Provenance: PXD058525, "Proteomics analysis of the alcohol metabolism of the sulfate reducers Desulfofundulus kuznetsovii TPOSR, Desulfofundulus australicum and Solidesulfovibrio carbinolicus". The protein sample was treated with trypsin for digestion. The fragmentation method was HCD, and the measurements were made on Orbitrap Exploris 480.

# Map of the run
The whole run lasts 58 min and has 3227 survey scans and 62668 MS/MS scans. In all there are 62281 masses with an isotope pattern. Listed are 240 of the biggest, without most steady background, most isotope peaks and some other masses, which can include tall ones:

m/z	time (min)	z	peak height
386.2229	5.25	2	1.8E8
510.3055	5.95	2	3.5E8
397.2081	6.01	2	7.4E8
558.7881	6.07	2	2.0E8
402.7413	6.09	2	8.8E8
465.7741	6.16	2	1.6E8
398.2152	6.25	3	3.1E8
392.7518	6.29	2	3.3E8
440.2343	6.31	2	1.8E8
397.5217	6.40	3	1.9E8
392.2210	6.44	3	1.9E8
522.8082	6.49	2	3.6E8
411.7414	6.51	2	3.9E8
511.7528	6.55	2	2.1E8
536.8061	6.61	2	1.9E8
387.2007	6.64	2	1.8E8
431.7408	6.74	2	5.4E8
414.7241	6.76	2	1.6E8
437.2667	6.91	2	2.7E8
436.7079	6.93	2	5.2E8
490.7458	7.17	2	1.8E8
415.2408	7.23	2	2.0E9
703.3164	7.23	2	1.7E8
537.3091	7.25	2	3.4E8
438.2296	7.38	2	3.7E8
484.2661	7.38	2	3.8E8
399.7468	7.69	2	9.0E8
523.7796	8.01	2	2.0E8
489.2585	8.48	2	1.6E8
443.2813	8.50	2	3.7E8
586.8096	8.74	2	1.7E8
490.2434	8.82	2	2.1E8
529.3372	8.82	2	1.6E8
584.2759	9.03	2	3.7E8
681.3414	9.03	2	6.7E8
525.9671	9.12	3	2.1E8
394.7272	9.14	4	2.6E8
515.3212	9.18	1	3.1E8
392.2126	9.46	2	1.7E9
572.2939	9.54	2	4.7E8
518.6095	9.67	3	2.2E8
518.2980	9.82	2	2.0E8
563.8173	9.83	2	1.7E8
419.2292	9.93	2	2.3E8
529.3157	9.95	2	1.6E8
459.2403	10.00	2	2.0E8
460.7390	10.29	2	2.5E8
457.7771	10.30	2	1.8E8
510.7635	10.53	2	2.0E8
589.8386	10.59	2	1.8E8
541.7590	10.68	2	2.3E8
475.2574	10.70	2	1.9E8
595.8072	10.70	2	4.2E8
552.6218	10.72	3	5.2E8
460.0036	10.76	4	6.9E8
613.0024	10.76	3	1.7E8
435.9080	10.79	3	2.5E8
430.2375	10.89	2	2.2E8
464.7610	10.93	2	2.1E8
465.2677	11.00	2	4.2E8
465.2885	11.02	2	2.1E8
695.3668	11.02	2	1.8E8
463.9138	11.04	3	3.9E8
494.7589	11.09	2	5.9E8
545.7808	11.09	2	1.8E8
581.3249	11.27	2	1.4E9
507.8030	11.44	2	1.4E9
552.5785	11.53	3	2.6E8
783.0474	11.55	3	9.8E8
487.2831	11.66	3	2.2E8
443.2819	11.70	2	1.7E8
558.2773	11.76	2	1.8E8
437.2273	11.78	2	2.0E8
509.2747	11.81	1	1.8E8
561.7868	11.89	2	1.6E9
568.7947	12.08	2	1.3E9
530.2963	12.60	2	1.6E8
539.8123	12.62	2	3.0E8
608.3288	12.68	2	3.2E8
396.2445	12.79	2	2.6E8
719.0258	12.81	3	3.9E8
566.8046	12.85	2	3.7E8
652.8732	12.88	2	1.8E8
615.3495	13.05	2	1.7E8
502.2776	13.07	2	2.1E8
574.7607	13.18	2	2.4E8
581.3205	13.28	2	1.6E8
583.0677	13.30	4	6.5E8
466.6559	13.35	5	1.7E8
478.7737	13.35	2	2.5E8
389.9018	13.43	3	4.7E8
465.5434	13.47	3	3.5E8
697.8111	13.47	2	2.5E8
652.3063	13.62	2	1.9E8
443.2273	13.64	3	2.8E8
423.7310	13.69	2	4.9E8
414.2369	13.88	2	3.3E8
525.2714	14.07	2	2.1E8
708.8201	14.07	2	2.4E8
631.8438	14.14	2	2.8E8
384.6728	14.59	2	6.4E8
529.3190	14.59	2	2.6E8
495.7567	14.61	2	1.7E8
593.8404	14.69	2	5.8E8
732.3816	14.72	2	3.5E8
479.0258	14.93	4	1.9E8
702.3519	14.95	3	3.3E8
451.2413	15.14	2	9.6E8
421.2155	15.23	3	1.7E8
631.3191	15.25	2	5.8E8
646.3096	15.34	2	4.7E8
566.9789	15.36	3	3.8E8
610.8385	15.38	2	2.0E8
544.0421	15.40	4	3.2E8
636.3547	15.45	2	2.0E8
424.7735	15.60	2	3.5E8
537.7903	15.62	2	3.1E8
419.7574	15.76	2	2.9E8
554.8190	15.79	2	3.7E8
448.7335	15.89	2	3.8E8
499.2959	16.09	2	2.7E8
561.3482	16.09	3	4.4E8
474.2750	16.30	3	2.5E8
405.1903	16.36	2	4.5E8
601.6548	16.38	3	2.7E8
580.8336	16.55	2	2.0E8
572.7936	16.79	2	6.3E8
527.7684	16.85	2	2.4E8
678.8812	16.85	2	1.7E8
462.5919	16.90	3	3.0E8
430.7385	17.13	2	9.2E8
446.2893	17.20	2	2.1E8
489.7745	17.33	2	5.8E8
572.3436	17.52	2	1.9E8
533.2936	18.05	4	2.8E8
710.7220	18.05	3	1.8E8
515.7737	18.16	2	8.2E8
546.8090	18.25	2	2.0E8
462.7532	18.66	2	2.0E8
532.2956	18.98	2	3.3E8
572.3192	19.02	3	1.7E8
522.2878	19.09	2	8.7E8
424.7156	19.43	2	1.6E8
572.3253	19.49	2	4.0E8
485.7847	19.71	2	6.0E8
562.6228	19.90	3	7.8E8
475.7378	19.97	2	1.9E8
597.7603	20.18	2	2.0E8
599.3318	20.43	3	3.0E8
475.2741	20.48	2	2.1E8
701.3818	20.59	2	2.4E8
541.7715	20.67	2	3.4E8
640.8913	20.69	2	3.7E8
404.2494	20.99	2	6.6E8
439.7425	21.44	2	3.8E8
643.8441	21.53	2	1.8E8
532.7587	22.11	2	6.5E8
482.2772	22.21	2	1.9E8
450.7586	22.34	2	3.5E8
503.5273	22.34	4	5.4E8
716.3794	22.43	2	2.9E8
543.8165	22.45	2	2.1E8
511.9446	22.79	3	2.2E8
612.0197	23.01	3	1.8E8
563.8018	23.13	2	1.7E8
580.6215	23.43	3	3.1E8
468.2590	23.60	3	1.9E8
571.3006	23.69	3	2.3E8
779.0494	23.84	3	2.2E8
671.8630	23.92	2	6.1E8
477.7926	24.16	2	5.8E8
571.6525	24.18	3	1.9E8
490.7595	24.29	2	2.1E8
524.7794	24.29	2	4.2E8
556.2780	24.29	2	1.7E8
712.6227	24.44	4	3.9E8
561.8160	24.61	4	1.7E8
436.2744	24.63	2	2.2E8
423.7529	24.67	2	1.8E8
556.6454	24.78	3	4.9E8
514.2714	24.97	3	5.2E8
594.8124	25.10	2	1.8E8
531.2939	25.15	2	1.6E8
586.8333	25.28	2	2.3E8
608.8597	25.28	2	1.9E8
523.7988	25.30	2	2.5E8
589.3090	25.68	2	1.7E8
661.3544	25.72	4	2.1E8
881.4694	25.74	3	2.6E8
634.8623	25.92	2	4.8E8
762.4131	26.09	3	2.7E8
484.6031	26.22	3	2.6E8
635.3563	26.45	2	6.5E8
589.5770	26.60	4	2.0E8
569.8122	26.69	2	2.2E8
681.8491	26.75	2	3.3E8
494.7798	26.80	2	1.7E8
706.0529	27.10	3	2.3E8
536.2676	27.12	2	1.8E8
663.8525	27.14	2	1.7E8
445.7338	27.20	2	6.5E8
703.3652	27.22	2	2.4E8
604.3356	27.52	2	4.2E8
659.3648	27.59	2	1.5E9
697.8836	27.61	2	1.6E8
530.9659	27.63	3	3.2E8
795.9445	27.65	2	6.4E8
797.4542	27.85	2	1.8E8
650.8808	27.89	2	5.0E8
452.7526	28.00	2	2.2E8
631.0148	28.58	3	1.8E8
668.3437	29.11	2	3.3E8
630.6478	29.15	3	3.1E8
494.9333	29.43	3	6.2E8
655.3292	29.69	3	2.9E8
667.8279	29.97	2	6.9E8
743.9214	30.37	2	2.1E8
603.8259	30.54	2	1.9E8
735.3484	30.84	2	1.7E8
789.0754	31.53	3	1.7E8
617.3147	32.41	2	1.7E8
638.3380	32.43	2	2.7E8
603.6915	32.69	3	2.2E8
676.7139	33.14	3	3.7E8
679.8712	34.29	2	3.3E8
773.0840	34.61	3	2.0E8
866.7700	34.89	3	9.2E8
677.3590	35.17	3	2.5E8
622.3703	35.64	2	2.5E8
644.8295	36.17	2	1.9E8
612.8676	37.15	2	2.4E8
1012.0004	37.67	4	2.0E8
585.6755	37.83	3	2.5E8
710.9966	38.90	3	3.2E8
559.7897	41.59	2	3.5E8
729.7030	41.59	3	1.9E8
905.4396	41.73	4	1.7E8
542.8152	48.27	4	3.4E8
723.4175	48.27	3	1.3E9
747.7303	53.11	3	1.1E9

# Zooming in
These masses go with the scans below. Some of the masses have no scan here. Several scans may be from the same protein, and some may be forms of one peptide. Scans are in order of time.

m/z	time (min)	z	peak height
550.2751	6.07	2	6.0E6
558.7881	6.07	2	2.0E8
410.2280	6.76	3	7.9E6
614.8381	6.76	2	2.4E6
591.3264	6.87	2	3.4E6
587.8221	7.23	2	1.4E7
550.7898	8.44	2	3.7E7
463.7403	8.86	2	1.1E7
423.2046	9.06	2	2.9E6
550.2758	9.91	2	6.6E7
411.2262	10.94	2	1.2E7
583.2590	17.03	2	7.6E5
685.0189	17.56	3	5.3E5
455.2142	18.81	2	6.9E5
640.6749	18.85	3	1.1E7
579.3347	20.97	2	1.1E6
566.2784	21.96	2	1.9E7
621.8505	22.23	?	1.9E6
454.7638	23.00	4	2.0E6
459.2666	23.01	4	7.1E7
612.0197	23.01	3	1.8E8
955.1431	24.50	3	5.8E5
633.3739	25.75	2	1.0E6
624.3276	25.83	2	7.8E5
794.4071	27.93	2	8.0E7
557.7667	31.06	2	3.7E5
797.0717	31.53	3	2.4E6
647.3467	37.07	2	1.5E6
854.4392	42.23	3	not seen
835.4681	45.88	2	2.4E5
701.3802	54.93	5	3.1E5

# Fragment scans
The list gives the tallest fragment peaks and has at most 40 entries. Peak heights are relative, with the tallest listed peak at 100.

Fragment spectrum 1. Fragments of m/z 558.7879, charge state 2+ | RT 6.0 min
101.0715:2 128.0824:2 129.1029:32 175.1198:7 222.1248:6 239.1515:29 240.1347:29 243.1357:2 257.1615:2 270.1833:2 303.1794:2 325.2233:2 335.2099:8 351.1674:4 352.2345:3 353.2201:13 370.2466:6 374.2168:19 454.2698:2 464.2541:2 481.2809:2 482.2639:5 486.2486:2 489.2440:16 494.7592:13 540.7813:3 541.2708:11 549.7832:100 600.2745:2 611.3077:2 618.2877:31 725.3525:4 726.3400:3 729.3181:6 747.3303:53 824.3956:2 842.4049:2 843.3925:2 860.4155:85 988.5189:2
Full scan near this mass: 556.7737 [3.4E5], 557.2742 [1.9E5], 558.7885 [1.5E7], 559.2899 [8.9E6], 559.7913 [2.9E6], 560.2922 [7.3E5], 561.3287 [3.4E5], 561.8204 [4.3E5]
Assignments: 175.1198 -> y1 | 303.1794 -> y2 | 374.2168 -> y3 | 489.2440 -> y4 | 618.2877 -> y5 | 747.3303 -> y6 | 860.4155 -> y7 | 988.5189 -> y8 | 494.7592 -> y8^2 | 257.1615 -> b2 | 370.2466 -> b3 | 600.2745 -> y5-H2O | 729.3181 -> y6-H2O | 842.4049 -> y7-H2O | 843.3925 -> y7-NH3 | 486.2486 -> y8-NH3^2 | 239.1515 -> b2-H2O | 240.1347 -> b2-NH3 | 352.2345 -> b3-H2O | 353.2201 -> b3-NH3 | 481.2809 -> b4-H2O | 482.2639 -> b4-NH3 | 611.3077 -> b5-NH3 | 725.3525 -> b6-H2O | 726.3400 -> b6-NH3 | 101.0715 -> a1 | 549.7832 -> precursor-H2O^2 | 243.1357 -> internal LE
Peptide: QKLEEDAQR 0.99

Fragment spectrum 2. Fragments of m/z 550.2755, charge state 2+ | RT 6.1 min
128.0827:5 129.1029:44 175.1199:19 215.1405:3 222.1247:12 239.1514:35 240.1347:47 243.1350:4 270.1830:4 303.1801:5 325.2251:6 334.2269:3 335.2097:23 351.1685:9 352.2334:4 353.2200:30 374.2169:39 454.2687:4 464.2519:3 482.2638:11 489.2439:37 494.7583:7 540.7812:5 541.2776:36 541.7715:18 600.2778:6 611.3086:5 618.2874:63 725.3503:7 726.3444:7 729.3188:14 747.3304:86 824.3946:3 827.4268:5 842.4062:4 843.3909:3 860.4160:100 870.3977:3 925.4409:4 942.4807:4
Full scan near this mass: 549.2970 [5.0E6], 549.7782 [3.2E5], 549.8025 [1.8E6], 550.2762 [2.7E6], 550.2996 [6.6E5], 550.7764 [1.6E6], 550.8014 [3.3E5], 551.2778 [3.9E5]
Against scan 1, the neutral mass is about 17.02 Da lighter. The peaks in common include scan 1's y1, y2, y3, y4, y5, y6, y7 and y8^2. Moved by the same mass: scan 1's b2 to 240.1347, b3 to 353.2200.
Assignments: 175.1199 -> y1 | 303.1801 -> y2 | 374.2169 -> y3 | 489.2439 -> y4 | 618.2874 -> y5 | 747.3304 -> y6 | 860.4160 -> y7 | 494.7583 -> y8^2 | 240.1347 -> b2 | 353.2200 -> b3 | 482.2638 -> b4 | 611.3086 -> b5 | 600.2778 -> y5-H2O | 729.3188 -> y6-H2O | 842.4062 -> y7-H2O | 843.3909 -> y7-NH3 | 222.1247 -> b2-H2O | 335.2097 -> b3-H2O | 464.2519 -> b4-H2O | 325.2251 -> a3 | 454.2687 -> a4 | 215.1405 -> internal LE-CO | 243.1350 -> internal LE
Peptide: (pyro)-QKLEEDAQR 0.99

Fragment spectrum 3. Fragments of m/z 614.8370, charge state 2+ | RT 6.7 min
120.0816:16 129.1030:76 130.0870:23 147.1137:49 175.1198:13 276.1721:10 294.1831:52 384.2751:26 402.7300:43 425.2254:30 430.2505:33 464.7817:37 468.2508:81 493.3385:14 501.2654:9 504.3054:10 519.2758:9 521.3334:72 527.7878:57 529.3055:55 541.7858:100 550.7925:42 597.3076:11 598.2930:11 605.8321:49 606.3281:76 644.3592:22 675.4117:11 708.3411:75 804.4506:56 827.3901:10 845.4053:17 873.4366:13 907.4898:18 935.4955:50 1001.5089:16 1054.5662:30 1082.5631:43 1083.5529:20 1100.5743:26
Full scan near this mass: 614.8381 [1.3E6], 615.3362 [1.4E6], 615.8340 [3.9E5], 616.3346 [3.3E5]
Assignments: 147.1137 -> y1 | 294.1831 -> y2 | 425.2254 -> y3 | 708.3411 -> y6 | 845.4053 -> y7 | 1001.5089 -> y8 | 1100.5743 -> y9 | 550.7925 -> y9^2 | 384.2751 -> b3 | 521.3334 -> b4 | 675.4117 -> b6 | 804.4506 -> b7 | 402.7300 -> b7^2 | 935.4955 -> b8 | 468.2508 -> b8^2 | 1082.5631 -> b9 | 541.7858 -> b9^2 | 129.1030 -> y1-H2O | 130.0870 -> y1-NH3 | 276.1721 -> y2-H2O | 827.3901 -> y7-H2O | 1083.5529 -> y9-NH3 | 504.3054 -> b4-NH3 | 493.3385 -> a4 | 1054.5662 -> a9 | 605.8321 -> precursor-H2O^2 | 606.3281 -> precursor-NH3^2 | 120.0816 -> immonium F
Peptide: KVRHPGEMFK 0.99

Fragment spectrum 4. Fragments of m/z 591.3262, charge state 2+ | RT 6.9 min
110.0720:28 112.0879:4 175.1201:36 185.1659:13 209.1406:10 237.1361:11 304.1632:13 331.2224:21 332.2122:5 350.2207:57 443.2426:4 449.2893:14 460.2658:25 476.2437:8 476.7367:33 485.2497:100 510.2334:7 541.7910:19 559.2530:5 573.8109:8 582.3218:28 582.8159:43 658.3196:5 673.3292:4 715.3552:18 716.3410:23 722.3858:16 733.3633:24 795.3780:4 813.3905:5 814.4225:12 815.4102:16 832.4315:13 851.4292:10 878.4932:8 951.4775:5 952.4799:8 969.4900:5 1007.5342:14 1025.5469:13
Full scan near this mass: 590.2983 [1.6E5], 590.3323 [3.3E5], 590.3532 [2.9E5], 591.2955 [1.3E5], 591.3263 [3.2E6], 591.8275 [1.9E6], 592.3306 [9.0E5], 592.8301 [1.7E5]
Assignments: 175.1201 -> y1 | 331.2224 -> y2 | 460.2658 -> y3 | 733.3633 -> y6 | 832.4315 -> y7 | 969.4900 -> y8 | 485.2497 -> y8^2 | 541.7910 -> y9^2 | 350.2207 -> b3 | 449.2893 -> b4 | 722.3858 -> b7 | 851.4292 -> b8 | 1007.5342 -> b9 | 443.2426 -> y3-NH3 | 715.3552 -> y6-H2O | 716.3410 -> y6-NH3 | 814.4225 -> y7-H2O | 815.4102 -> y7-NH3 | 951.4775 -> y8-H2O | 476.2437 -> y8-H2O^2 | 476.7367 -> y8-NH3^2 | 332.2122 -> b3-H2O | 185.1659 -> a2 | 582.3218 -> precursor-H2O^2 | 582.8159 -> precursor-NH3^2 | 209.1406 -> internal HV-CO | 237.1361 -> internal HV | 110.0720 -> immonium H | 112.0879 -> immonium R-NH3
Peptide: VIHVSADERR 0.99

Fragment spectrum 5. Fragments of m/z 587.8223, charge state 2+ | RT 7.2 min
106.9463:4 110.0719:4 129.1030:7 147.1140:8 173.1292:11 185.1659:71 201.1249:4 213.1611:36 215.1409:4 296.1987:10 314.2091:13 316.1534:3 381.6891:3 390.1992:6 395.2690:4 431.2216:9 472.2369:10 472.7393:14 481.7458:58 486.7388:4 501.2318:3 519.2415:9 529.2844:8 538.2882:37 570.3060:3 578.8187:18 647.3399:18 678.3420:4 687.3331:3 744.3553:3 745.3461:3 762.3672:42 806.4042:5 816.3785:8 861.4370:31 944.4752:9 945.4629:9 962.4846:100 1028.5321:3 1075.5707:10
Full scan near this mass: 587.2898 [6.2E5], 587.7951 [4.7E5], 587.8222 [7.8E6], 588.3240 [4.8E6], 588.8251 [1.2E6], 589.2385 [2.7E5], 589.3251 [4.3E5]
Assignments: 147.1140 -> y1 | 390.1992 -> y3 | 519.2415 -> y4 | 647.3399 -> y5 | 762.3672 -> y6 | 381.6891 -> y6^2 | 861.4370 -> y7 | 431.2216 -> y7^2 | 962.4846 -> y8 | 481.7458 -> y8^2 | 1075.5707 -> y9 | 538.2882 -> y9^2 | 213.1611 -> b2 | 314.2091 -> b3 | 1028.5321 -> b9 | 129.1030 -> y1-H2O | 501.2318 -> y4-H2O | 744.3553 -> y6-H2O | 745.3461 -> y6-NH3 | 944.4752 -> y8-H2O | 945.4629 -> y8-NH3 | 472.7393 -> y8-H2O^2 | 529.2844 -> y9-H2O^2 | 296.1987 -> b3-H2O | 395.2690 -> b4-H2O | 185.1659 -> a2 | 578.8187 -> precursor-H2O^2 | 173.1292 -> internal TV-CO | 201.1249 -> internal TV | 215.1409 -> internal LT | 316.1534 -> internal TVD
Peptide: VLTVDKENEK 0.99

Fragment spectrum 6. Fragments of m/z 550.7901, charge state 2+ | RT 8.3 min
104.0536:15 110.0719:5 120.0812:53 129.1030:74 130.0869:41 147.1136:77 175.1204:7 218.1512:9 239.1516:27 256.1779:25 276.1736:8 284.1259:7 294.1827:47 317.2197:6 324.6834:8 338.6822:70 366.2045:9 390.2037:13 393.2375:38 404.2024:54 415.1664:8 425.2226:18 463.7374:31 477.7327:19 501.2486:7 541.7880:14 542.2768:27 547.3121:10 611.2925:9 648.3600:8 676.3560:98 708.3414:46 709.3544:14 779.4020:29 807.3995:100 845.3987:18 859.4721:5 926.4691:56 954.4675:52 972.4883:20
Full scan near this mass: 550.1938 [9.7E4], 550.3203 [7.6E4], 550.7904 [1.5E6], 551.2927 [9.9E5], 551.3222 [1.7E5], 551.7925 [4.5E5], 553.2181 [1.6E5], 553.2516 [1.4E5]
Against scan 3, this peptide measures about 128.09 Da lighter. Recurring here: that scan's y1, y2, y3, y6 and y7. Shifted by that mass, divided by the ion's charge: scan 3's b3 to 256.1779 (b2 here), b4 to 393.2375 (b3 here), b6 to 547.3121 (b5 here), b7 to 676.3560 (b6 here), b7^2 to 338.6822 (b6^2 here).
Assignments: 147.1136 -> y1 | 294.1827 -> y2 | 425.2226 -> y3 | 611.2925 -> y5 | 708.3414 -> y6 | 845.3987 -> y7 | 256.1779 -> b2 | 393.2375 -> b3 | 547.3121 -> b5 | 676.3560 -> b6 | 338.6822 -> b6^2 | 807.3995 -> b7 | 404.2024 -> b7^2 | 954.4675 -> b8 | 477.7327 -> b8^2 | 129.1030 -> y1-H2O | 130.0869 -> y1-NH3 | 276.1736 -> y2-H2O | 239.1516 -> b2-NH3 | 648.3600 -> a6 | 779.4020 -> a7 | 926.4691 -> a8 | 541.7880 -> precursor-H2O^2 | 542.2768 -> precursor-NH3^2 | 284.1259 -> internal PGE | 415.1664 -> internal PGEM | 104.0536 -> immonium M | 110.0719 -> immonium H | 120.0812 -> immonium F
Peptide: VRHPGEMFK 0.99

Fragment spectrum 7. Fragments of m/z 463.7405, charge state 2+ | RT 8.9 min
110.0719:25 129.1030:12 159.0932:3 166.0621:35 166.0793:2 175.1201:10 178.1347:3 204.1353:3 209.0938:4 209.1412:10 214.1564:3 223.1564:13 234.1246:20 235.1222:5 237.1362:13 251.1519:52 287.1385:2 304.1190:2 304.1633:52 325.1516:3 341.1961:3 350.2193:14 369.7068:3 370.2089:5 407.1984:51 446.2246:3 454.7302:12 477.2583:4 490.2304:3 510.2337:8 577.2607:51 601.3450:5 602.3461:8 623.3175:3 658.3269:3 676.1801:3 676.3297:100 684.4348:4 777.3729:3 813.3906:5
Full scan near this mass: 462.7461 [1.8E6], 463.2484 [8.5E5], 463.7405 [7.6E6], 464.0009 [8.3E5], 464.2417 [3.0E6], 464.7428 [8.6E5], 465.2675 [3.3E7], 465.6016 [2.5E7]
Assignments: 175.1201 -> y1 | 304.1633 -> y2 | 490.2304 -> y4 | 577.2607 -> y5 | 676.3297 -> y6 | 813.3906 -> y7 | 407.1984 -> y7^2 | 251.1519 -> b2 | 350.2193 -> b3 | 623.3175 -> b6 | 287.1385 -> y2-NH3 | 223.1564 -> a2 | 209.1412 -> internal HV-CO | 237.1362 -> internal HV | 110.0719 -> immonium H
Peptide: IHVSADER 0.99

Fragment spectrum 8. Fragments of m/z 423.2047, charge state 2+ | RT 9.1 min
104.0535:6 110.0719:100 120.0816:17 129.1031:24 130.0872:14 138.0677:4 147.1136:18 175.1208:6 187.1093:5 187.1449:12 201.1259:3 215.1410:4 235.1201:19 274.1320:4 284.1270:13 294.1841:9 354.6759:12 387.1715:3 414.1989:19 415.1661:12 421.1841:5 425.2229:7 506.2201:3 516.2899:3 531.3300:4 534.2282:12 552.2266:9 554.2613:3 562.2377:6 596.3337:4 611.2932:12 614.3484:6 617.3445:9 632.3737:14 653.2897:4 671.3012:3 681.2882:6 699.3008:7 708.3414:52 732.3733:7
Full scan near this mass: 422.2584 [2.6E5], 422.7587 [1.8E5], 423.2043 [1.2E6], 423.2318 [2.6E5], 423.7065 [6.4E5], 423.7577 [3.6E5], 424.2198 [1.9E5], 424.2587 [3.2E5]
Compared with scan 6, the neutral mass is about 255.17 Da lighter. Shared peaks include scan 6's y1, y2, y3, y5 and y6. Shifted by that mass: scan 6's b6 to 421.1841 (b4 here), b7 to 552.2266 (b5 here), b8 to 699.3008 (b6 here).
Assignments: 147.1136 -> y1 | 294.1841 -> y2 | 425.2229 -> y3 | 554.2613 -> y4 | 611.2932 -> y5 | 708.3414 -> y6 | 354.6759 -> y6^2 | 235.1201 -> b2 | 421.1841 -> b4 | 552.2266 -> b5 | 699.3008 -> b6 | 129.1031 -> y1-H2O | 130.0872 -> y1-NH3 | 274.1320 -> b3-H2O | 681.2882 -> b6-H2O | 671.3012 -> a6 | 414.1989 -> precursor-H2O^2 | 284.1270 -> internal PGE | 415.1661 -> internal PGEM | 562.2377 -> internal PGEMF | 104.0535 -> immonium M | 110.0719 -> immonium H | 120.0816 -> immonium F
Peptide: HPGEMFK 0.99

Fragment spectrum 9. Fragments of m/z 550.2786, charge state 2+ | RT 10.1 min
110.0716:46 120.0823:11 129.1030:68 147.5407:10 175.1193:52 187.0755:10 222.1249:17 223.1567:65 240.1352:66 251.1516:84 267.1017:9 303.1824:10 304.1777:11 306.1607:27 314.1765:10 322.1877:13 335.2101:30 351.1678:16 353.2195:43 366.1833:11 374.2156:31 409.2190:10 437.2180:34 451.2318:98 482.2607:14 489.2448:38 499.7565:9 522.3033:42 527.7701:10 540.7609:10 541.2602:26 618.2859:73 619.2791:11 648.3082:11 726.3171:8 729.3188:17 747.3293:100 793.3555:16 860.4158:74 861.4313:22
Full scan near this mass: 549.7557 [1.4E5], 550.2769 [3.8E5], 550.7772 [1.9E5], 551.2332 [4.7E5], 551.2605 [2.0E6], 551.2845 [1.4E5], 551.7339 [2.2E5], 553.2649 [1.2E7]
Same precursor as scan 2, but 4 min later. Recurring here: that scan's b4, y1, y2, y3, y4, y5, y6 and y7.
Assignments: 175.1193 -> y1 | 303.1824 -> y2 | 374.2156 -> y3 | 489.2448 -> y4 | 618.2859 -> y5 | 747.3293 -> y6 | 860.4158 -> y7 | 240.1352 -> b2 | 353.2195 -> b3 | 482.2607 -> b4 | 306.1607 -> b5^2 | 729.3188 -> y6-H2O | 222.1249 -> b2-H2O | 335.2101 -> b3-H2O
Peptide: (pyro)-QKLEEDAQR 0.99

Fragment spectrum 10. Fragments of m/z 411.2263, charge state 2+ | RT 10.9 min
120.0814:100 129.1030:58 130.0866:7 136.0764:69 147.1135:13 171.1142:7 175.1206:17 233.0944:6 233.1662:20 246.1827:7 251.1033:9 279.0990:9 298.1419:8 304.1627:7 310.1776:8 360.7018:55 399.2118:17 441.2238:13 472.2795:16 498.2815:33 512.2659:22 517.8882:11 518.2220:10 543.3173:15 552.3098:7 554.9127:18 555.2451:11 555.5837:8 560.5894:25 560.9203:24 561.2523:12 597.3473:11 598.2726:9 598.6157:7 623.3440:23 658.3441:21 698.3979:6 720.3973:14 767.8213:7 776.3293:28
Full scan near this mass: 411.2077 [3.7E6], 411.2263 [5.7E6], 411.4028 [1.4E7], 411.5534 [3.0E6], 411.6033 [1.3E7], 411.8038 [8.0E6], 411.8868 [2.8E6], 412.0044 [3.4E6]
Assignments: 147.1135 -> y1 | 310.1776 -> y2 | 552.3098 -> y4 | 623.3440 -> y5 | 720.3973 -> y6 | 360.7018 -> y6^2 | 129.1030 -> y1-H2O | 130.0866 -> y1-NH3 | 171.1142 -> a2 | 298.1419 -> internal PAE | 136.0764 -> immonium Y
Peptide: TPAEIYK 0.99
Probably mixed in: QAAYTTVVSHR/3 at m/z 411.55, with 175.1206 -> y1 | 399.2118 -> y3 | 498.2815 -> y4 | 597.3473 -> y5 | 698.3979 -> y6

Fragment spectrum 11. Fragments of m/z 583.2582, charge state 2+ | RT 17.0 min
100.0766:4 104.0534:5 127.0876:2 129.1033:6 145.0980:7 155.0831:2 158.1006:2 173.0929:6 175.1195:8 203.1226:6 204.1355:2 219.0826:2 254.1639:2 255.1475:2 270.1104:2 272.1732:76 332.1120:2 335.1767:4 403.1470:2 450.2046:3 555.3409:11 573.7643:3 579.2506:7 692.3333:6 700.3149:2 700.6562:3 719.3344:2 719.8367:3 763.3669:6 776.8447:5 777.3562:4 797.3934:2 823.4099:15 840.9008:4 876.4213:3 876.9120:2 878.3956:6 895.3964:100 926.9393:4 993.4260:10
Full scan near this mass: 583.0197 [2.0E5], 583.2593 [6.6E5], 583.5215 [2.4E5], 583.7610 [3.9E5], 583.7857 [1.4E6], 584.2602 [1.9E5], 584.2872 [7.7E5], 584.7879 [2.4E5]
Assignments: 204.1355 -> y2 | 335.1767 -> y3 | 450.2046 -> y4 | 579.2506 -> y5 | 692.3333 -> y6 | 763.3669 -> y7 | 878.3956 -> y8 | 993.4260 -> y9 | 173.0929 -> b2 | 403.1470 -> b4 | 129.1033 -> y1-H2O | 155.0831 -> b2-H2O | 270.1104 -> b3-H2O | 145.0980 -> a2 | 332.1120 -> internal TDD | 104.0534 -> immonium M
Peptide: ATDDAIEDMGK 0.99

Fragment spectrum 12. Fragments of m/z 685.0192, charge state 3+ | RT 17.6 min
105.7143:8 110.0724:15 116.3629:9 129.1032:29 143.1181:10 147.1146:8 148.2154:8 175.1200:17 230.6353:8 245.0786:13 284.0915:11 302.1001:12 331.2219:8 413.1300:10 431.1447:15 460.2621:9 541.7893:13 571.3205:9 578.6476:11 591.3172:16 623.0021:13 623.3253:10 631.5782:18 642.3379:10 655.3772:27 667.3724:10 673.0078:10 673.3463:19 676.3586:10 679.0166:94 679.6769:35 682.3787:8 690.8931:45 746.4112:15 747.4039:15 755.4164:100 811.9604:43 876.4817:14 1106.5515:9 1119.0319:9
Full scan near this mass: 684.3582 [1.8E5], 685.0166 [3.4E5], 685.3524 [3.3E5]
Relative to scan 4, the neutral mass is about 871.40 Da heavier. Shared peaks include that scan's y1, y2, y3 and y9^2.
Assignments: 175.1200 -> y1 | 331.2219 -> y2 | 460.2621 -> y3 | 230.6353 -> y3^2 | 541.7893 -> y9^2 | 591.3172 -> y10^2 | 655.3772 -> y11^2 | 690.8931 -> y12^2 | 755.4164 -> y13^2 | 811.9604 -> y14^2 | 876.4817 -> y15^2 | 623.0021 -> y16^3 | 302.1001 -> b3 | 431.1447 -> b4 | 682.3787 -> y12-NH3^2 | 746.4112 -> y13-H2O^2 | 284.0915 -> b3-H2O | 413.1300 -> b4-H2O | 679.0166 -> precursor-H2O^3 | 245.0786 -> internal DE | 110.0724 -> immonium H
Peptide: EGDEIEAKVIHVSADERR 0.99

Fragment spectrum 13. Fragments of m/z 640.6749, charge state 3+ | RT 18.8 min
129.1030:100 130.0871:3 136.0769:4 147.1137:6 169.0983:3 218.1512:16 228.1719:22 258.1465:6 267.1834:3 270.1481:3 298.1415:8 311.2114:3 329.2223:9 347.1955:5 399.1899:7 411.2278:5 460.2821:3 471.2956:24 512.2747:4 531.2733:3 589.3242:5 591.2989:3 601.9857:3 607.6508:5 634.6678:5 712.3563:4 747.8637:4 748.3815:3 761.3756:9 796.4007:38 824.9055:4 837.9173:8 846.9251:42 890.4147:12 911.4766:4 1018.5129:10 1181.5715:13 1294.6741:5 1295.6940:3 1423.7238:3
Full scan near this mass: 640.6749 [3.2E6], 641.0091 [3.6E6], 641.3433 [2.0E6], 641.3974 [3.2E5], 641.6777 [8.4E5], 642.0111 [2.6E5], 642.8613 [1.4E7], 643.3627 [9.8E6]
Assignments: 147.1137 -> y1 | 218.1512 -> y2 | 347.1955 -> y3 | 460.2821 -> y4 | 589.3242 -> y5 | 761.3756 -> y7 | 890.4147 -> y8 | 1018.5129 -> y9 | 1181.5715 -> y10 | 591.2989 -> y10^2 | 1294.6741 -> y11 | 712.3563 -> y12^2 | 796.4007 -> y14^2 | 531.2733 -> y14^3 | 846.9251 -> y15^2 | 607.6508 -> y16^3 | 228.1719 -> b2 | 329.2223 -> b3 | 129.1030 -> y1-H2O | 130.0871 -> y1-NH3 | 837.9173 -> y15-H2O^2 | 311.2114 -> b3-H2O | 634.6678 -> precursor-H2O^3 | 169.0983 -> internal PA | 258.1465 -> internal KE | 270.1481 -> internal TPA | 298.1415 -> internal PAE | 399.1899 -> internal TPAE | 411.2278 -> internal PAEI | 136.0769 -> immonium Y
Peptide: VKTPAEIYKEGDEIEAK 0.99

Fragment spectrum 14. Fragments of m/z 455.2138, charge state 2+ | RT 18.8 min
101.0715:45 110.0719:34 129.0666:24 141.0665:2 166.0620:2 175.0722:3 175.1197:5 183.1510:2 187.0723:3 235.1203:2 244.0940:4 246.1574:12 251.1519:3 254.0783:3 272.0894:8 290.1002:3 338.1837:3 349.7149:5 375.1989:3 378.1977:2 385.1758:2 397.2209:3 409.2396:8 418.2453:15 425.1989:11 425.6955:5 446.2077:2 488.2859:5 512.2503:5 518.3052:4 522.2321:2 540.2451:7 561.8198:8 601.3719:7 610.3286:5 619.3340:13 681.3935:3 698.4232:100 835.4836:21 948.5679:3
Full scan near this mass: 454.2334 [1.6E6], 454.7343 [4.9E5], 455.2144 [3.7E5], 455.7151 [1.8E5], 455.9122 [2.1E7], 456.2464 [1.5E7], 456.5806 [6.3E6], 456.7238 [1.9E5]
Assignments: no ion series assigned
Peptide: unknown
Seems to contain ions of: GADSSIHPLLEAR/3 at m/z 455.91, with 129.0666 -> b2 | 175.1197 -> y1 | 244.0940 -> b3 | 246.1574 -> y2 | 375.1989 -> y3 | 488.2859 -> y4 | 698.4232 -> y6 | 835.4836 -> y7 | 948.5679 -> y8

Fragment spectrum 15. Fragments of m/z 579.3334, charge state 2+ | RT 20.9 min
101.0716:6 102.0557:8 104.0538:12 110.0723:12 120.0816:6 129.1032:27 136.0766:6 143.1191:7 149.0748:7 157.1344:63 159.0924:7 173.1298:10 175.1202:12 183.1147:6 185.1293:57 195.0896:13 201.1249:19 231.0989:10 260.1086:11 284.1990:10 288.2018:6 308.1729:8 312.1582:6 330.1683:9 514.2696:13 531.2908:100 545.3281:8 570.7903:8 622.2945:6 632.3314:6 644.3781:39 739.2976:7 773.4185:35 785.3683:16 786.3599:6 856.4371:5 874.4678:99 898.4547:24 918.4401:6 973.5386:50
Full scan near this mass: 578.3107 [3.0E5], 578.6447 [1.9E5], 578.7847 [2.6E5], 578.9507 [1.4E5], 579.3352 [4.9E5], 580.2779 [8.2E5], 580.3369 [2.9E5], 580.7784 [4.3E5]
Assignments: 175.1202 -> y1 | 531.2908 -> y5 | 644.3781 -> y6 | 773.4185 -> y7 | 874.4678 -> y8 | 973.5386 -> y9 | 185.1293 -> b2 | 284.1990 -> b3 | 514.2696 -> y5-NH3 | 157.1344 -> a2 | 173.1298 -> internal VT-CO | 183.1147 -> internal VT-H2O | 201.1249 -> internal VT | 231.0989 -> internal TE | 312.1582 -> internal VTE-H2O | 330.1683 -> internal VTE | 102.0557 -> immonium E
Peptide: AIVTELPGTTR 0.90; AIVTEIPGTTR 0.05

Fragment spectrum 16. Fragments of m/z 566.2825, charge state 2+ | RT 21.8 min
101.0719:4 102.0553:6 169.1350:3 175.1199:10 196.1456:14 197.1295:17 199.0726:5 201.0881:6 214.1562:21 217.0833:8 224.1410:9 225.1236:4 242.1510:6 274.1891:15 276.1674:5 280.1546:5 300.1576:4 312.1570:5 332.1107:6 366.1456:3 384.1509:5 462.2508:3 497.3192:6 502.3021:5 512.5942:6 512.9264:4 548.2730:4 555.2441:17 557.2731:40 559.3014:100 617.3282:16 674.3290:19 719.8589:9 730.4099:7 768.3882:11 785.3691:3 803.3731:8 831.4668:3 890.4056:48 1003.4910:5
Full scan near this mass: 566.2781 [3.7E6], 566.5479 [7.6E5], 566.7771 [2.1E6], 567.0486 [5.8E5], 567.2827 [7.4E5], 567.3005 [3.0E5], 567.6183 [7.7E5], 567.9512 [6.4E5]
Assignments: 175.1199 -> y1 | 276.1674 -> y2 | 462.2508 -> y3 | 559.3014 -> y4 | 280.1546 -> y4^2 | 674.3290 -> y5 | 803.3731 -> y6 | 890.4056 -> y7 | 1003.4910 -> y8 | 242.1510 -> b2 | 785.3691 -> y6-H2O | 224.1410 -> b2-H2O | 225.1236 -> b2-NH3 | 312.1570 -> b3-NH3 | 555.2441 -> b5-H2O | 101.0719 -> a1 | 214.1562 -> a2 | 557.2731 -> precursor-H2O^2 | 199.0726 -> internal SE-H2O | 217.0833 -> internal SE | 332.1107 -> internal SED | 102.0553 -> immonium E
Peptide: QLSEDPWTR 0.90

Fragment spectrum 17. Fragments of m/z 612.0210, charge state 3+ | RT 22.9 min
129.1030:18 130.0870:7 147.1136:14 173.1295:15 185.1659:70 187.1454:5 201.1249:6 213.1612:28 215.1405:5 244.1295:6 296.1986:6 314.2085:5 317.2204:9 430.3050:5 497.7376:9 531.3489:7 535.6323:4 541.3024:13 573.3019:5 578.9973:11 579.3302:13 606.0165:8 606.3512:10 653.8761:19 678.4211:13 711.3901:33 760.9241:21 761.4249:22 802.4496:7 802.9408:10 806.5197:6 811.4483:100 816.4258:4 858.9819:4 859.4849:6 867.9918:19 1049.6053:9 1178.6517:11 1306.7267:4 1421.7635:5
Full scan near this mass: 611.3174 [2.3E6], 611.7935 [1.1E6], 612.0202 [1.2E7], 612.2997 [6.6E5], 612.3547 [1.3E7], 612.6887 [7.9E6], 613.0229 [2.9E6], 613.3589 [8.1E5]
Compared with scan 5, the neutral mass is about 659.41 Da heavier. The peaks in common include scan 5's b2, b3 and y1. Shifted by that mass, divided by the ion's charge: that scan's y3 to 1049.6053 (y9 here), y4 to 1178.6517 (y10 here), y6 to 1421.7635 (y12 here), y6^2 to 711.3901 (y12^2 here), y7^2 to 760.9241 (y13^2 here).
Assignments: 147.1136 -> y1 | 317.2204 -> y3 | 430.3050 -> y4 | 531.3489 -> y5 | 678.4211 -> y6 | 806.5197 -> y7 | 1049.6053 -> y9 | 1178.6517 -> y10 | 653.8761 -> y11^2 | 1421.7635 -> y12 | 711.3901 -> y12^2 | 760.9241 -> y13^2 | 811.4483 -> y14^2 | 541.3024 -> y14^3 | 867.9918 -> y15^2 | 578.9973 -> y15^3 | 213.1612 -> b2 | 314.2085 -> b3 | 129.1030 -> y1-H2O | 130.0870 -> y1-NH3 | 802.4496 -> y14-H2O^2 | 802.9408 -> y14-NH3^2 | 858.9819 -> y15-H2O^2 | 859.4849 -> y15-NH3^2 | 296.1986 -> b3-H2O | 185.1659 -> a2 | 606.0165 -> precursor-H2O^3 | 173.1295 -> internal TV-CO | 187.1454 -> internal LT-CO | 201.1249 -> internal TV | 215.1405 -> internal LT | 244.1295 -> internal DK | 579.3302 -> y15^3+i | 606.3512 -> precursor-H2O^3+i | 761.4249 -> y13^2+i
Peptide: VLTVDKENEKFTLGIK 0.99

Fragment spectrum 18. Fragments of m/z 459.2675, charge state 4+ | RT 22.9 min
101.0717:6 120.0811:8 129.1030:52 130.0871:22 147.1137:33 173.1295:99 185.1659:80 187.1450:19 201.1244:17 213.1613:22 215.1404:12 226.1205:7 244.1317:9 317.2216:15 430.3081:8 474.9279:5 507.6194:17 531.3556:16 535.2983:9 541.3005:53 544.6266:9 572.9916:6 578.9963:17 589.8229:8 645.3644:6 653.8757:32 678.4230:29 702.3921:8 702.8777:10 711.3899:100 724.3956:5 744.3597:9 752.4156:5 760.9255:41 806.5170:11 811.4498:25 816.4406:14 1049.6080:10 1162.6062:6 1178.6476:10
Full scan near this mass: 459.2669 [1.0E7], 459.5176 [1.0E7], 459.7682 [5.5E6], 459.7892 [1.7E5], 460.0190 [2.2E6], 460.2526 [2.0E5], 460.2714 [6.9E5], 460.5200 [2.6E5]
Same neutral mass as scan 17, at another charge and at about the same time. Shared peaks include scan 17's y9, y10, y11^2, y12^2, y13^2, y14^2, y14^3 and y15^3.
Assignments: 147.1137 -> y1 | 317.2216 -> y3 | 430.3081 -> y4 | 531.3556 -> y5 | 678.4230 -> y6 | 806.5170 -> y7 | 1049.6080 -> y9 | 1178.6476 -> y10 | 589.8229 -> y10^2 | 653.8757 -> y11^2 | 711.3899 -> y12^2 | 760.9255 -> y13^2 | 507.6194 -> y13^3 | 811.4498 -> y14^2 | 541.3005 -> y14^3 | 578.9963 -> y15^3 | 213.1613 -> b2 | 702.8777 -> b12^2 | 129.1030 -> y1-H2O | 130.0871 -> y1-NH3 | 645.3644 -> y11-NH3^2 | 752.4156 -> y13-NH3^2 | 185.1659 -> a2 | 173.1295 -> internal TV-CO | 187.1450 -> internal LT-CO | 201.1244 -> internal TV | 215.1404 -> internal LT | 244.1317 -> internal DK | 120.0811 -> immonium F
Peptide: VLTVDKENEKFTLGIK 0.99

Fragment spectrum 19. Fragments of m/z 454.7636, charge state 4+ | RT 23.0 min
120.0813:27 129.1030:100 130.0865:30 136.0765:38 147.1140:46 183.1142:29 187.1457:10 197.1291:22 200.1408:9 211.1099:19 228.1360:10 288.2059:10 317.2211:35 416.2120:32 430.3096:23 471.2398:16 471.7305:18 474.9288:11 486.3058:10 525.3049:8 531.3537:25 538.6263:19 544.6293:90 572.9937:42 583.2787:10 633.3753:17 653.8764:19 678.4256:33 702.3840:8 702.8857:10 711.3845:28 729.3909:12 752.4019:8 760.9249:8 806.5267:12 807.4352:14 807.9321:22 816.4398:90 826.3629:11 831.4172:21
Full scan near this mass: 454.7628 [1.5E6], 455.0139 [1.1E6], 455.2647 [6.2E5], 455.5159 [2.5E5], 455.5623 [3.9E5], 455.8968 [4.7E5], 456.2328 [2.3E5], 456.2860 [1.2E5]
Against scan 18, the neutral mass is about 18.02 Da lighter. Shared peaks include scan 18's y3, y4, y5, y6, y7, y11^2, y12^2 and y13^2. Moved by the same mass, divided by the ion's charge: scan 18's y15^3 to 572.9937.
Assignments: 147.1140 -> y1 | 317.2211 -> y3 | 430.3096 -> y4 | 531.3537 -> y5 | 678.4256 -> y6 | 806.5267 -> y7 | 525.3049 -> y9^2 | 653.8764 -> y11^2 | 711.3845 -> y12^2 | 760.9249 -> y13^2 | 572.9937 -> y15^3 | 129.1030 -> y1-H2O | 130.0865 -> y1-NH3 | 702.3840 -> y12-H2O^2 | 120.0813 -> immonium F | 702.8857 -> y12-H2O^2+i
Peptide: VLT(-h2o)VDKENEKFTLGIK 0.60; VLTVD(-h2o)KENEKFTLGIK 0.25; none of these 0.15

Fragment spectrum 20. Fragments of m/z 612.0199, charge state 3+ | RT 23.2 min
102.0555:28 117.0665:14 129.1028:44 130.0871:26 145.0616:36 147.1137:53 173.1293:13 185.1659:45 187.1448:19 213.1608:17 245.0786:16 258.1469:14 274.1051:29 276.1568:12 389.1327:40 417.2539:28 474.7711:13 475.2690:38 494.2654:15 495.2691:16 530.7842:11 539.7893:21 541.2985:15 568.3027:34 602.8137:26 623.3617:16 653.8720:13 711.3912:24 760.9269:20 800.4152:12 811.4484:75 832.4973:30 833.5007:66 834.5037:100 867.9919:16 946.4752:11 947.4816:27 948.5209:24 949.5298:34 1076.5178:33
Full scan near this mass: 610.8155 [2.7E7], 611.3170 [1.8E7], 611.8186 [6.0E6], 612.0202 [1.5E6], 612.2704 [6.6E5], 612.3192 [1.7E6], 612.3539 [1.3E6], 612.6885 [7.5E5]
The same neutral mass as scan 18, in a different charge state and at about the same time. The peaks in common include that scan's b2, y1, y11^2, y12^2, y13^2, y14^2 and y14^3.
Assignments: 147.1137 -> y1 | 653.8720 -> y11^2 | 711.3912 -> y12^2 | 760.9269 -> y13^2 | 811.4484 -> y14^2 | 541.2985 -> y14^3 | 867.9919 -> y15^2 | 213.1608 -> b2 | 129.1028 -> y1-H2O | 130.0871 -> y1-NH3 | 185.1659 -> a2 | 102.0555 -> immonium E
Peptide: VLTVDKENEKFTLGIK 0.90
Probably mixed in: SGEDPLKAFEK/2 at m/z 610.82, with 145.0616 -> b2 | 274.1051 -> b3 | 276.1568 -> y2 | 389.1327 -> b4 | 494.2654 -> y4 | 832.4973 -> y7

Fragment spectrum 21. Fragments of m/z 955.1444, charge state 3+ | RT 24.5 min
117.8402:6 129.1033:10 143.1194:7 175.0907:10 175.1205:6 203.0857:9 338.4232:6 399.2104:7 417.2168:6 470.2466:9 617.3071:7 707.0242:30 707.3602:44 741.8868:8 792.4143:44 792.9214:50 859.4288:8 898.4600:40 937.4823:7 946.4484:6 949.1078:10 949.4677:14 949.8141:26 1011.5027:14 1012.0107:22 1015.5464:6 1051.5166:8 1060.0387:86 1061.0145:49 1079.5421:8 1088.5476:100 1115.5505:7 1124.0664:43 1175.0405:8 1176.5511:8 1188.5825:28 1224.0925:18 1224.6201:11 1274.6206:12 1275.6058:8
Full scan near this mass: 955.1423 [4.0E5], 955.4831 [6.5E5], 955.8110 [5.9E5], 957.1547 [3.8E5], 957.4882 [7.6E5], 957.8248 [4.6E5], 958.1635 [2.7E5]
Assignments: 175.1205 -> y1 | 1015.5464 -> y10 | 741.8868 -> y15^2 | 792.4143 -> y16^2 | 898.4600 -> y18^2 | 1011.5027 -> y20^2 | 1060.0387 -> y21^2 | 1088.5476 -> y22^2 | 1124.0664 -> y23^2 | 1188.5825 -> y24^2 | 1224.0925 -> y25^2 | 1274.6206 -> y26^2 | 203.0857 -> b2 | 417.2168 -> b4 | 617.3071 -> b6 | 1051.5166 -> y21-NH3^2 | 1079.5421 -> y22-H2O^2 | 1115.5505 -> y23-NH3^2 | 399.2104 -> b4-H2O | 470.2466 -> b5-H2O | 175.0907 -> a2 | 949.4677 -> precursor-NH3^3 | 792.9214 -> y16^2+i | 1012.0107 -> y20^2+i
Peptide: AMLTAEAGPPEPDTPAPSDREAAALSAAR 0.90

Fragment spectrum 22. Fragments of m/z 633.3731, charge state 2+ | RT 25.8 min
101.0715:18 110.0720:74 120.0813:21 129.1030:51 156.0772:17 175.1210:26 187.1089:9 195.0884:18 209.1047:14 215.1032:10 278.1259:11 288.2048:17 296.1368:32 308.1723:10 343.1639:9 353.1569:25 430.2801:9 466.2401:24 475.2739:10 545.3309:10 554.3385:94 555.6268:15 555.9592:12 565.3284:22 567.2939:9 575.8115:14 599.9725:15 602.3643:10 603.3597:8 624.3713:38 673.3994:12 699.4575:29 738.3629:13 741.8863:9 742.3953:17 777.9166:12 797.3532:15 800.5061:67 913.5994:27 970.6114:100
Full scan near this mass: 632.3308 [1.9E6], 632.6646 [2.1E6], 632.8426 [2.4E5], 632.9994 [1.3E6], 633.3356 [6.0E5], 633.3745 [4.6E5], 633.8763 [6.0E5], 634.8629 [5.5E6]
Assignments: 175.1210 -> y1 | 288.2048 -> y2 | 430.2801 -> y4 | 699.4575 -> y7 | 800.5061 -> y8 | 913.5994 -> y9 | 970.6114 -> y10 | 554.3385 -> y11^2 | 296.1368 -> b3 | 353.1569 -> b4 | 466.2401 -> b5 | 567.2939 -> b6 | 545.3309 -> y11-H2O^2 | 278.1259 -> b3-H2O | 624.3713 -> precursor-H2O^2 | 195.0884 -> internal GH | 308.1723 -> internal HGL | 110.0720 -> immonium H
Peptide: TGHGLTGLVAAIR 0.99

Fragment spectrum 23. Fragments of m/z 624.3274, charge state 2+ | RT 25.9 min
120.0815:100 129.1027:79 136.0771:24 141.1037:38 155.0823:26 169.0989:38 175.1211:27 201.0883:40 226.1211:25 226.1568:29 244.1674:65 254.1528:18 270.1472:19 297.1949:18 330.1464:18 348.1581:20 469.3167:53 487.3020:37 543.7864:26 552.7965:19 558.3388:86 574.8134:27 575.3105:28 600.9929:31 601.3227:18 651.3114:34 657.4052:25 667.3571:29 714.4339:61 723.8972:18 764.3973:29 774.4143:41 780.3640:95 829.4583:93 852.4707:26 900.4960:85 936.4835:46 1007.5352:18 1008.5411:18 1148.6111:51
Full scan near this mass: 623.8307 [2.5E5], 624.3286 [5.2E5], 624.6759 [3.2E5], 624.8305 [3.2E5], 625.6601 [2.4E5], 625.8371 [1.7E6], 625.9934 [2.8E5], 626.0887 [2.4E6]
Assignments: 175.1211 -> y1 | 487.3020 -> y5 | 558.3388 -> y6 | 657.4052 -> y7 | 714.4339 -> y8 | 829.4583 -> y9 | 900.4960 -> y10 | 201.0883 -> b2 | 348.1581 -> b3 | 330.1464 -> b3-H2O | 120.0815 -> immonium F
Peptide: EAFADGVAAAVAR 0.99

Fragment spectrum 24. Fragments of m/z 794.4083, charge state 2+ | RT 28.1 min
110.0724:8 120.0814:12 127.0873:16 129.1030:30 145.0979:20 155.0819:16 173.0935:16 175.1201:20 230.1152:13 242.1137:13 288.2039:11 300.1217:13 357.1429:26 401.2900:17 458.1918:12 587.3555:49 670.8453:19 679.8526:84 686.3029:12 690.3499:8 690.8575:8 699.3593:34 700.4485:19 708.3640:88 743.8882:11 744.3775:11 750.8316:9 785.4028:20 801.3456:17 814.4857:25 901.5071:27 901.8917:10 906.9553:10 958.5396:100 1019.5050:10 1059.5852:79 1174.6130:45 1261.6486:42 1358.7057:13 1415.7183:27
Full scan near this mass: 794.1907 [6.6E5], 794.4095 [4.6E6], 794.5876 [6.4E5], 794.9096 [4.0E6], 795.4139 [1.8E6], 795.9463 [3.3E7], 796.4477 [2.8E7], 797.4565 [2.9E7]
Assignments: 175.1201 -> y1 | 288.2039 -> y2 | 401.2900 -> y3 | 587.3555 -> y5 | 700.4485 -> y6 | 814.4857 -> y7 | 901.5071 -> y8 | 958.5396 -> y9 | 1059.5852 -> y10 | 1174.6130 -> y11 | 1261.6486 -> y12 | 1358.7057 -> y13 | 679.8526 -> y13^2 | 1415.7183 -> y14 | 708.3640 -> y14^2 | 743.8882 -> y15^2 | 173.0935 -> b2 | 230.1152 -> b3 | 670.8453 -> y13-H2O^2 | 699.3593 -> y14-H2O^2 | 155.0819 -> b2-H2O | 145.0979 -> a2 | 785.4028 -> precursor-H2O^2 | 242.1137 -> internal GPS | 300.1217 -> internal PSD | 357.1429 -> internal GPSD | 458.1918 -> internal PSDTG
Peptide: TAGPSDTGSNLGELLR 0.99

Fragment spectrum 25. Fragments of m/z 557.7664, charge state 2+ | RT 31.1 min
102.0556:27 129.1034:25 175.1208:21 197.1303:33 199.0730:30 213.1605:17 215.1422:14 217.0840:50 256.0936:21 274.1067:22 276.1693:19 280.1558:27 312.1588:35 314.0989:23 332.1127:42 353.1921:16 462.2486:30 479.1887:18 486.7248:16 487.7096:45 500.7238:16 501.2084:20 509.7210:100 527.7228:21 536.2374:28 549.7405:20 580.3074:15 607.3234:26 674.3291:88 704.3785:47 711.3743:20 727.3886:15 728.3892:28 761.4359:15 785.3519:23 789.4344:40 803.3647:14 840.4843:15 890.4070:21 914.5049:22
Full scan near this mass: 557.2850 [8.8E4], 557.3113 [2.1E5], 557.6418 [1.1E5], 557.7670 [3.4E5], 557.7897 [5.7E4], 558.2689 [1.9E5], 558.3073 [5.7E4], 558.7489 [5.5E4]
Against scan 16, this peptide measures about 17.03 Da lighter. Recurring here: scan 16's y1, y2, y3, y4^2, y5, y6 and y7.
Assignments: 175.1208 -> y1 | 276.1693 -> y2 | 462.2486 -> y3 | 280.1558 -> y4^2 | 674.3291 -> y5 | 803.3647 -> y6 | 890.4070 -> y7 | 312.1588 -> b3 | 197.1303 -> a2 | 314.0989 -> internal SED-H2O | 332.1127 -> internal SED | 102.0556 -> immonium E
Peptide: (pyro)-QLSEDPWTR 0.99

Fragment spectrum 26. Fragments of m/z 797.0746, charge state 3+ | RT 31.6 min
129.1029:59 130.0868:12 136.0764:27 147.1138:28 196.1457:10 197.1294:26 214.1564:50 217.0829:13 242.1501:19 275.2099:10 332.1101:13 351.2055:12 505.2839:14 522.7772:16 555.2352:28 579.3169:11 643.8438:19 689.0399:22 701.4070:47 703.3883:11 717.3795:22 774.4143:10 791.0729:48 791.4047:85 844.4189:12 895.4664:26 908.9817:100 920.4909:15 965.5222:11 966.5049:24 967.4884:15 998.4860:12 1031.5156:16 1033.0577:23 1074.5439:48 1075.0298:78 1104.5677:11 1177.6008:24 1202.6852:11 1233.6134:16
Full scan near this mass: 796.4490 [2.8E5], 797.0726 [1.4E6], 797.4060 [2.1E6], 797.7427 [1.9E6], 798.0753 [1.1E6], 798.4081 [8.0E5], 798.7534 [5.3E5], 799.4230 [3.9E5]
Assignments: 147.1138 -> y1 | 505.2839 -> y5 | 701.4070 -> y7 | 351.2055 -> y7^2 | 965.5222 -> y9 | 1177.6008 -> y11 | 908.9817 -> y16^2 | 966.5049 -> y17^2 | 1074.5439 -> y19^2 | 242.1501 -> b2 | 129.1029 -> y1-H2O | 130.0868 -> y1-NH3 | 998.4860 -> b18-NH3^2 | 214.1564 -> a2 | 791.0729 -> precursor-H2O^3 | 791.4047 -> precursor-NH3^3 | 197.1294 -> internal VP | 217.0829 -> internal SE | 332.1101 -> internal SED | 136.0764 -> immonium Y
Peptide: QLSEDPWTRVPDTYPVGAMVK 0.90

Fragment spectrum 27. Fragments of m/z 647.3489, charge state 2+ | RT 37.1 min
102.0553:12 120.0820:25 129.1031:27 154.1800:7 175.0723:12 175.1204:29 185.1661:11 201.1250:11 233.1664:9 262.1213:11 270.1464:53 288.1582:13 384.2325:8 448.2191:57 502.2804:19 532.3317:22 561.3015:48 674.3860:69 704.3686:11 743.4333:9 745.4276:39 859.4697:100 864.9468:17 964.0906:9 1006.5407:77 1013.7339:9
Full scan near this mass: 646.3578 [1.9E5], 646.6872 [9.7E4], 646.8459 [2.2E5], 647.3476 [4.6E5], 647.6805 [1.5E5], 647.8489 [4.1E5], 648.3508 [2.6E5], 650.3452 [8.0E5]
Assignments: 175.1204 -> y1 | 448.2191 -> y4 | 561.3015 -> y5 | 674.3860 -> y6 | 745.4276 -> y7 | 859.4697 -> y8 | 1006.5407 -> y9 | 175.0723 -> b2 | 288.1582 -> b3 | 270.1464 -> b3-H2O | 201.1250 -> internal SL | 262.1213 -> internal FN | 120.0820 -> immonium F
Peptide: SSLFNALLGTDR 0.99

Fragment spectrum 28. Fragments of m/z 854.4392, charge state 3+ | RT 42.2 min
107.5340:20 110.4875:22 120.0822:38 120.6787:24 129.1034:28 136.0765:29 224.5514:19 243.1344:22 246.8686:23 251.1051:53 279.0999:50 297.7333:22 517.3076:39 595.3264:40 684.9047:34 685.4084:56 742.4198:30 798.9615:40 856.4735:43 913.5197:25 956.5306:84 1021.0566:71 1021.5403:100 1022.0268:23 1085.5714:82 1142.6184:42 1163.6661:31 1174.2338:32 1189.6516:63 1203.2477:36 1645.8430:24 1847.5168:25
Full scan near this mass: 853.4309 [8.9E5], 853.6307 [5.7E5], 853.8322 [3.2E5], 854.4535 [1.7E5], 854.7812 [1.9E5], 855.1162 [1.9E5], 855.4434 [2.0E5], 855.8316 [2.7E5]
Assignments: 517.3076 -> y5 | 684.9047 -> y13^2 | 742.4198 -> y14^2 | 798.9615 -> y15^2 | 856.4735 -> y16^2 | 956.5306 -> y18^2 | 1021.0566 -> y19^2 | 1085.5714 -> y20^2 | 279.0999 -> b2 | 251.1051 -> a2 | 243.1344 -> internal LE | 136.0765 -> immonium Y | 685.4084 -> y13^2+i
Peptide: DYLEESLDLDGLPVRLTDTAGLR 0.90

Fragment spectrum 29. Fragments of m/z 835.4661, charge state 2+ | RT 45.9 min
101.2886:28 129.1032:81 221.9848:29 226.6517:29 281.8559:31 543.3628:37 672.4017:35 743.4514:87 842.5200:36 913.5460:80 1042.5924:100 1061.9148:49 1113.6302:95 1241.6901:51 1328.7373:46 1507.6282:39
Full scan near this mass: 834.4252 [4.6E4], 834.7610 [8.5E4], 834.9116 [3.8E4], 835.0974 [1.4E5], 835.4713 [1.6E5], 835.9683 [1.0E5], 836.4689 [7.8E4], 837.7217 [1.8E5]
Assignments: 543.3628 -> y5 | 672.4017 -> y6 | 743.4514 -> y7 | 842.5200 -> y8 | 913.5460 -> y9 | 1042.5924 -> y10 | 1113.6302 -> y11 | 1241.6901 -> y12 | 1328.7373 -> y13
Peptide: LDLSQAEAVAELIAAR 0.99

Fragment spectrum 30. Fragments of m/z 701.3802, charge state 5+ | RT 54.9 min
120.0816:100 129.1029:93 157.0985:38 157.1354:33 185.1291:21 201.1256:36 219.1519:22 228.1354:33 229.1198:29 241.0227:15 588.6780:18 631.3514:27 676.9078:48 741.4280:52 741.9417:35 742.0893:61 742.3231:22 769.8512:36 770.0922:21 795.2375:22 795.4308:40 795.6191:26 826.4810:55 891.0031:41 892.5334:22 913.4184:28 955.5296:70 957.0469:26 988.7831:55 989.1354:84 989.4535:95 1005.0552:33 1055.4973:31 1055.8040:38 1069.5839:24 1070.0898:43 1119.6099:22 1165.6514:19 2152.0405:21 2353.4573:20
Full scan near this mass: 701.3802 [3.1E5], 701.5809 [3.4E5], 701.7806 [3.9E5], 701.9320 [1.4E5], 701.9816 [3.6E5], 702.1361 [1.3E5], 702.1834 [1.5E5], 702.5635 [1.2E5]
Assignments: 676.9078 -> y12^2 | 741.4280 -> y13^2 | 826.4810 -> y15^2 | 891.0031 -> y16^2 | 955.5296 -> y17^2 | 1005.0552 -> y18^2 | 1069.5839 -> y19^2 | 795.4308 -> y21^3 | 129.1029 -> y1-H2O | 989.4535 -> b10-NH3 | 120.0816 -> immonium F | 1070.0898 -> y19^2+i
Peptide: GTVTNITDFGLFVEVEEGIEGLVHVSEISRKK 0.90

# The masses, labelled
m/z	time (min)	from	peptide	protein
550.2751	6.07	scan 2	(pyro)-QKLEEDAQR	Small ribosomal subunit protein bS1 (A0A4P6HG13)
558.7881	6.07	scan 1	QKLEEDAQR	Small ribosomal subunit protein bS1 (A0A4P6HG13)
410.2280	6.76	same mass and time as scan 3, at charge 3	KVRHPGEMFK	Small ribosomal subunit protein bS1 (A0A4P6HG13)
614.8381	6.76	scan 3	KVRHPGEMFK	Small ribosomal subunit protein bS1 (A0A4P6HG13)
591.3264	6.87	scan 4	VIHVSADERR	Small ribosomal subunit protein bS1 (A0A4P6HG13)
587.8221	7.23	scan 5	VLTVDKENEK	Small ribosomal subunit protein bS1 (A0A4P6HG13)
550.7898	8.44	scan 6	VRHPGEMFK	Small ribosomal subunit protein bS1 (A0A4P6HG13)
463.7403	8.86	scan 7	IHVSADER	Small ribosomal subunit protein bS1 (A0A4P6HG13)
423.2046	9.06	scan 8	HPGEMFK	Small ribosomal subunit protein bS1 (A0A4P6HG13)
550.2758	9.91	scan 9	(pyro)-QKLEEDAQR	Small ribosomal subunit protein bS1 (A0A4P6HG13)
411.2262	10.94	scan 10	TPAEIYK	Small ribosomal subunit protein bS1 (A0A4P6HG13)
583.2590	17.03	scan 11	ATDDAIEDMGK	trmE
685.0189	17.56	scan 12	EGDEIEAKVIHVSADERR	Small ribosomal subunit protein bS1 (A0A4P6HG13)
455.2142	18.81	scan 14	unknown	-
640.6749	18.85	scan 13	VKTPAEIYKEGDEIEAK	Small ribosomal subunit protein bS1 (A0A4P6HG13)
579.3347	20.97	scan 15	AIVTELPGTTR	trmE
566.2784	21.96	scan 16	QLSEDPWTR	Small ribosomal subunit protein bS1 (A0A4P6HG13)
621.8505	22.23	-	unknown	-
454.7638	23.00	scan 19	VLT(-h2o)VDKENEKFTLGIK (site uncertain)	Small ribosomal subunit protein bS1 (A0A4P6HG13)
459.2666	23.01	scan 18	VLTVDKENEKFTLGIK	Small ribosomal subunit protein bS1 (A0A4P6HG13)
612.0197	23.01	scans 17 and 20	VLTVDKENEKFTLGIK	Small ribosomal subunit protein bS1 (A0A4P6HG13)
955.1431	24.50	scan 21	AMLTAEAGPPEPDTPAPSDREAAALSAAR	trmE
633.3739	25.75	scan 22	TGHGLTGLVAAIR	trmE
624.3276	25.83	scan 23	EAFADGVAAAVAR	trmE
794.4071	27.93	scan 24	TAGPSDTGSNLGELLR	Small ribosomal subunit protein bS1 (A0A4P6HG13)
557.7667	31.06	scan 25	(pyro)-QLSEDPWTR	Small ribosomal subunit protein bS1 (A0A4P6HG13)
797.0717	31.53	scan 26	QLSEDPWTRVPDTYPVGAMVK	Small ribosomal subunit protein bS1 (A0A4P6HG13)
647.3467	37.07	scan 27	SSLFNALLGTDR	trmE
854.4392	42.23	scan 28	DYLEESLDLDGLPVRLTDTAGLR	trmE
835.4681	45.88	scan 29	LDLSQAEAVAELIAAR	trmE
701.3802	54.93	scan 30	GTVTNITDFGLFVEVEEGIEGLVHVSEISRKK	Small ribosomal subunit protein bS1 (A0A4P6HG13)

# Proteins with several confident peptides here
- Scans 1, 2, 3, 4, 5, 6, 7, 8, 9, 10, 12, 13, 16, 17, 18, 19, 20, 24, 25, 26 and 30: 15 peptides of Small ribosomal subunit protein bS1 (C3Y92_01540, A0A4P6HG13, Solidesulfovibrio carbinolicus). These scans cover residues 417-426, 435-530 and 552-576 of its 576 residues.
- Scans 11, 15, 21, 22, 23, 27, 28 and 29: 8 peptides of tRNA modification GTPase MnmE (trmE, A0A4P6HIL3, Solidesulfovibrio carbinolicus). These scans cover residues 128-143, 194-206, 237-293 and 368-409 of its 463 residues.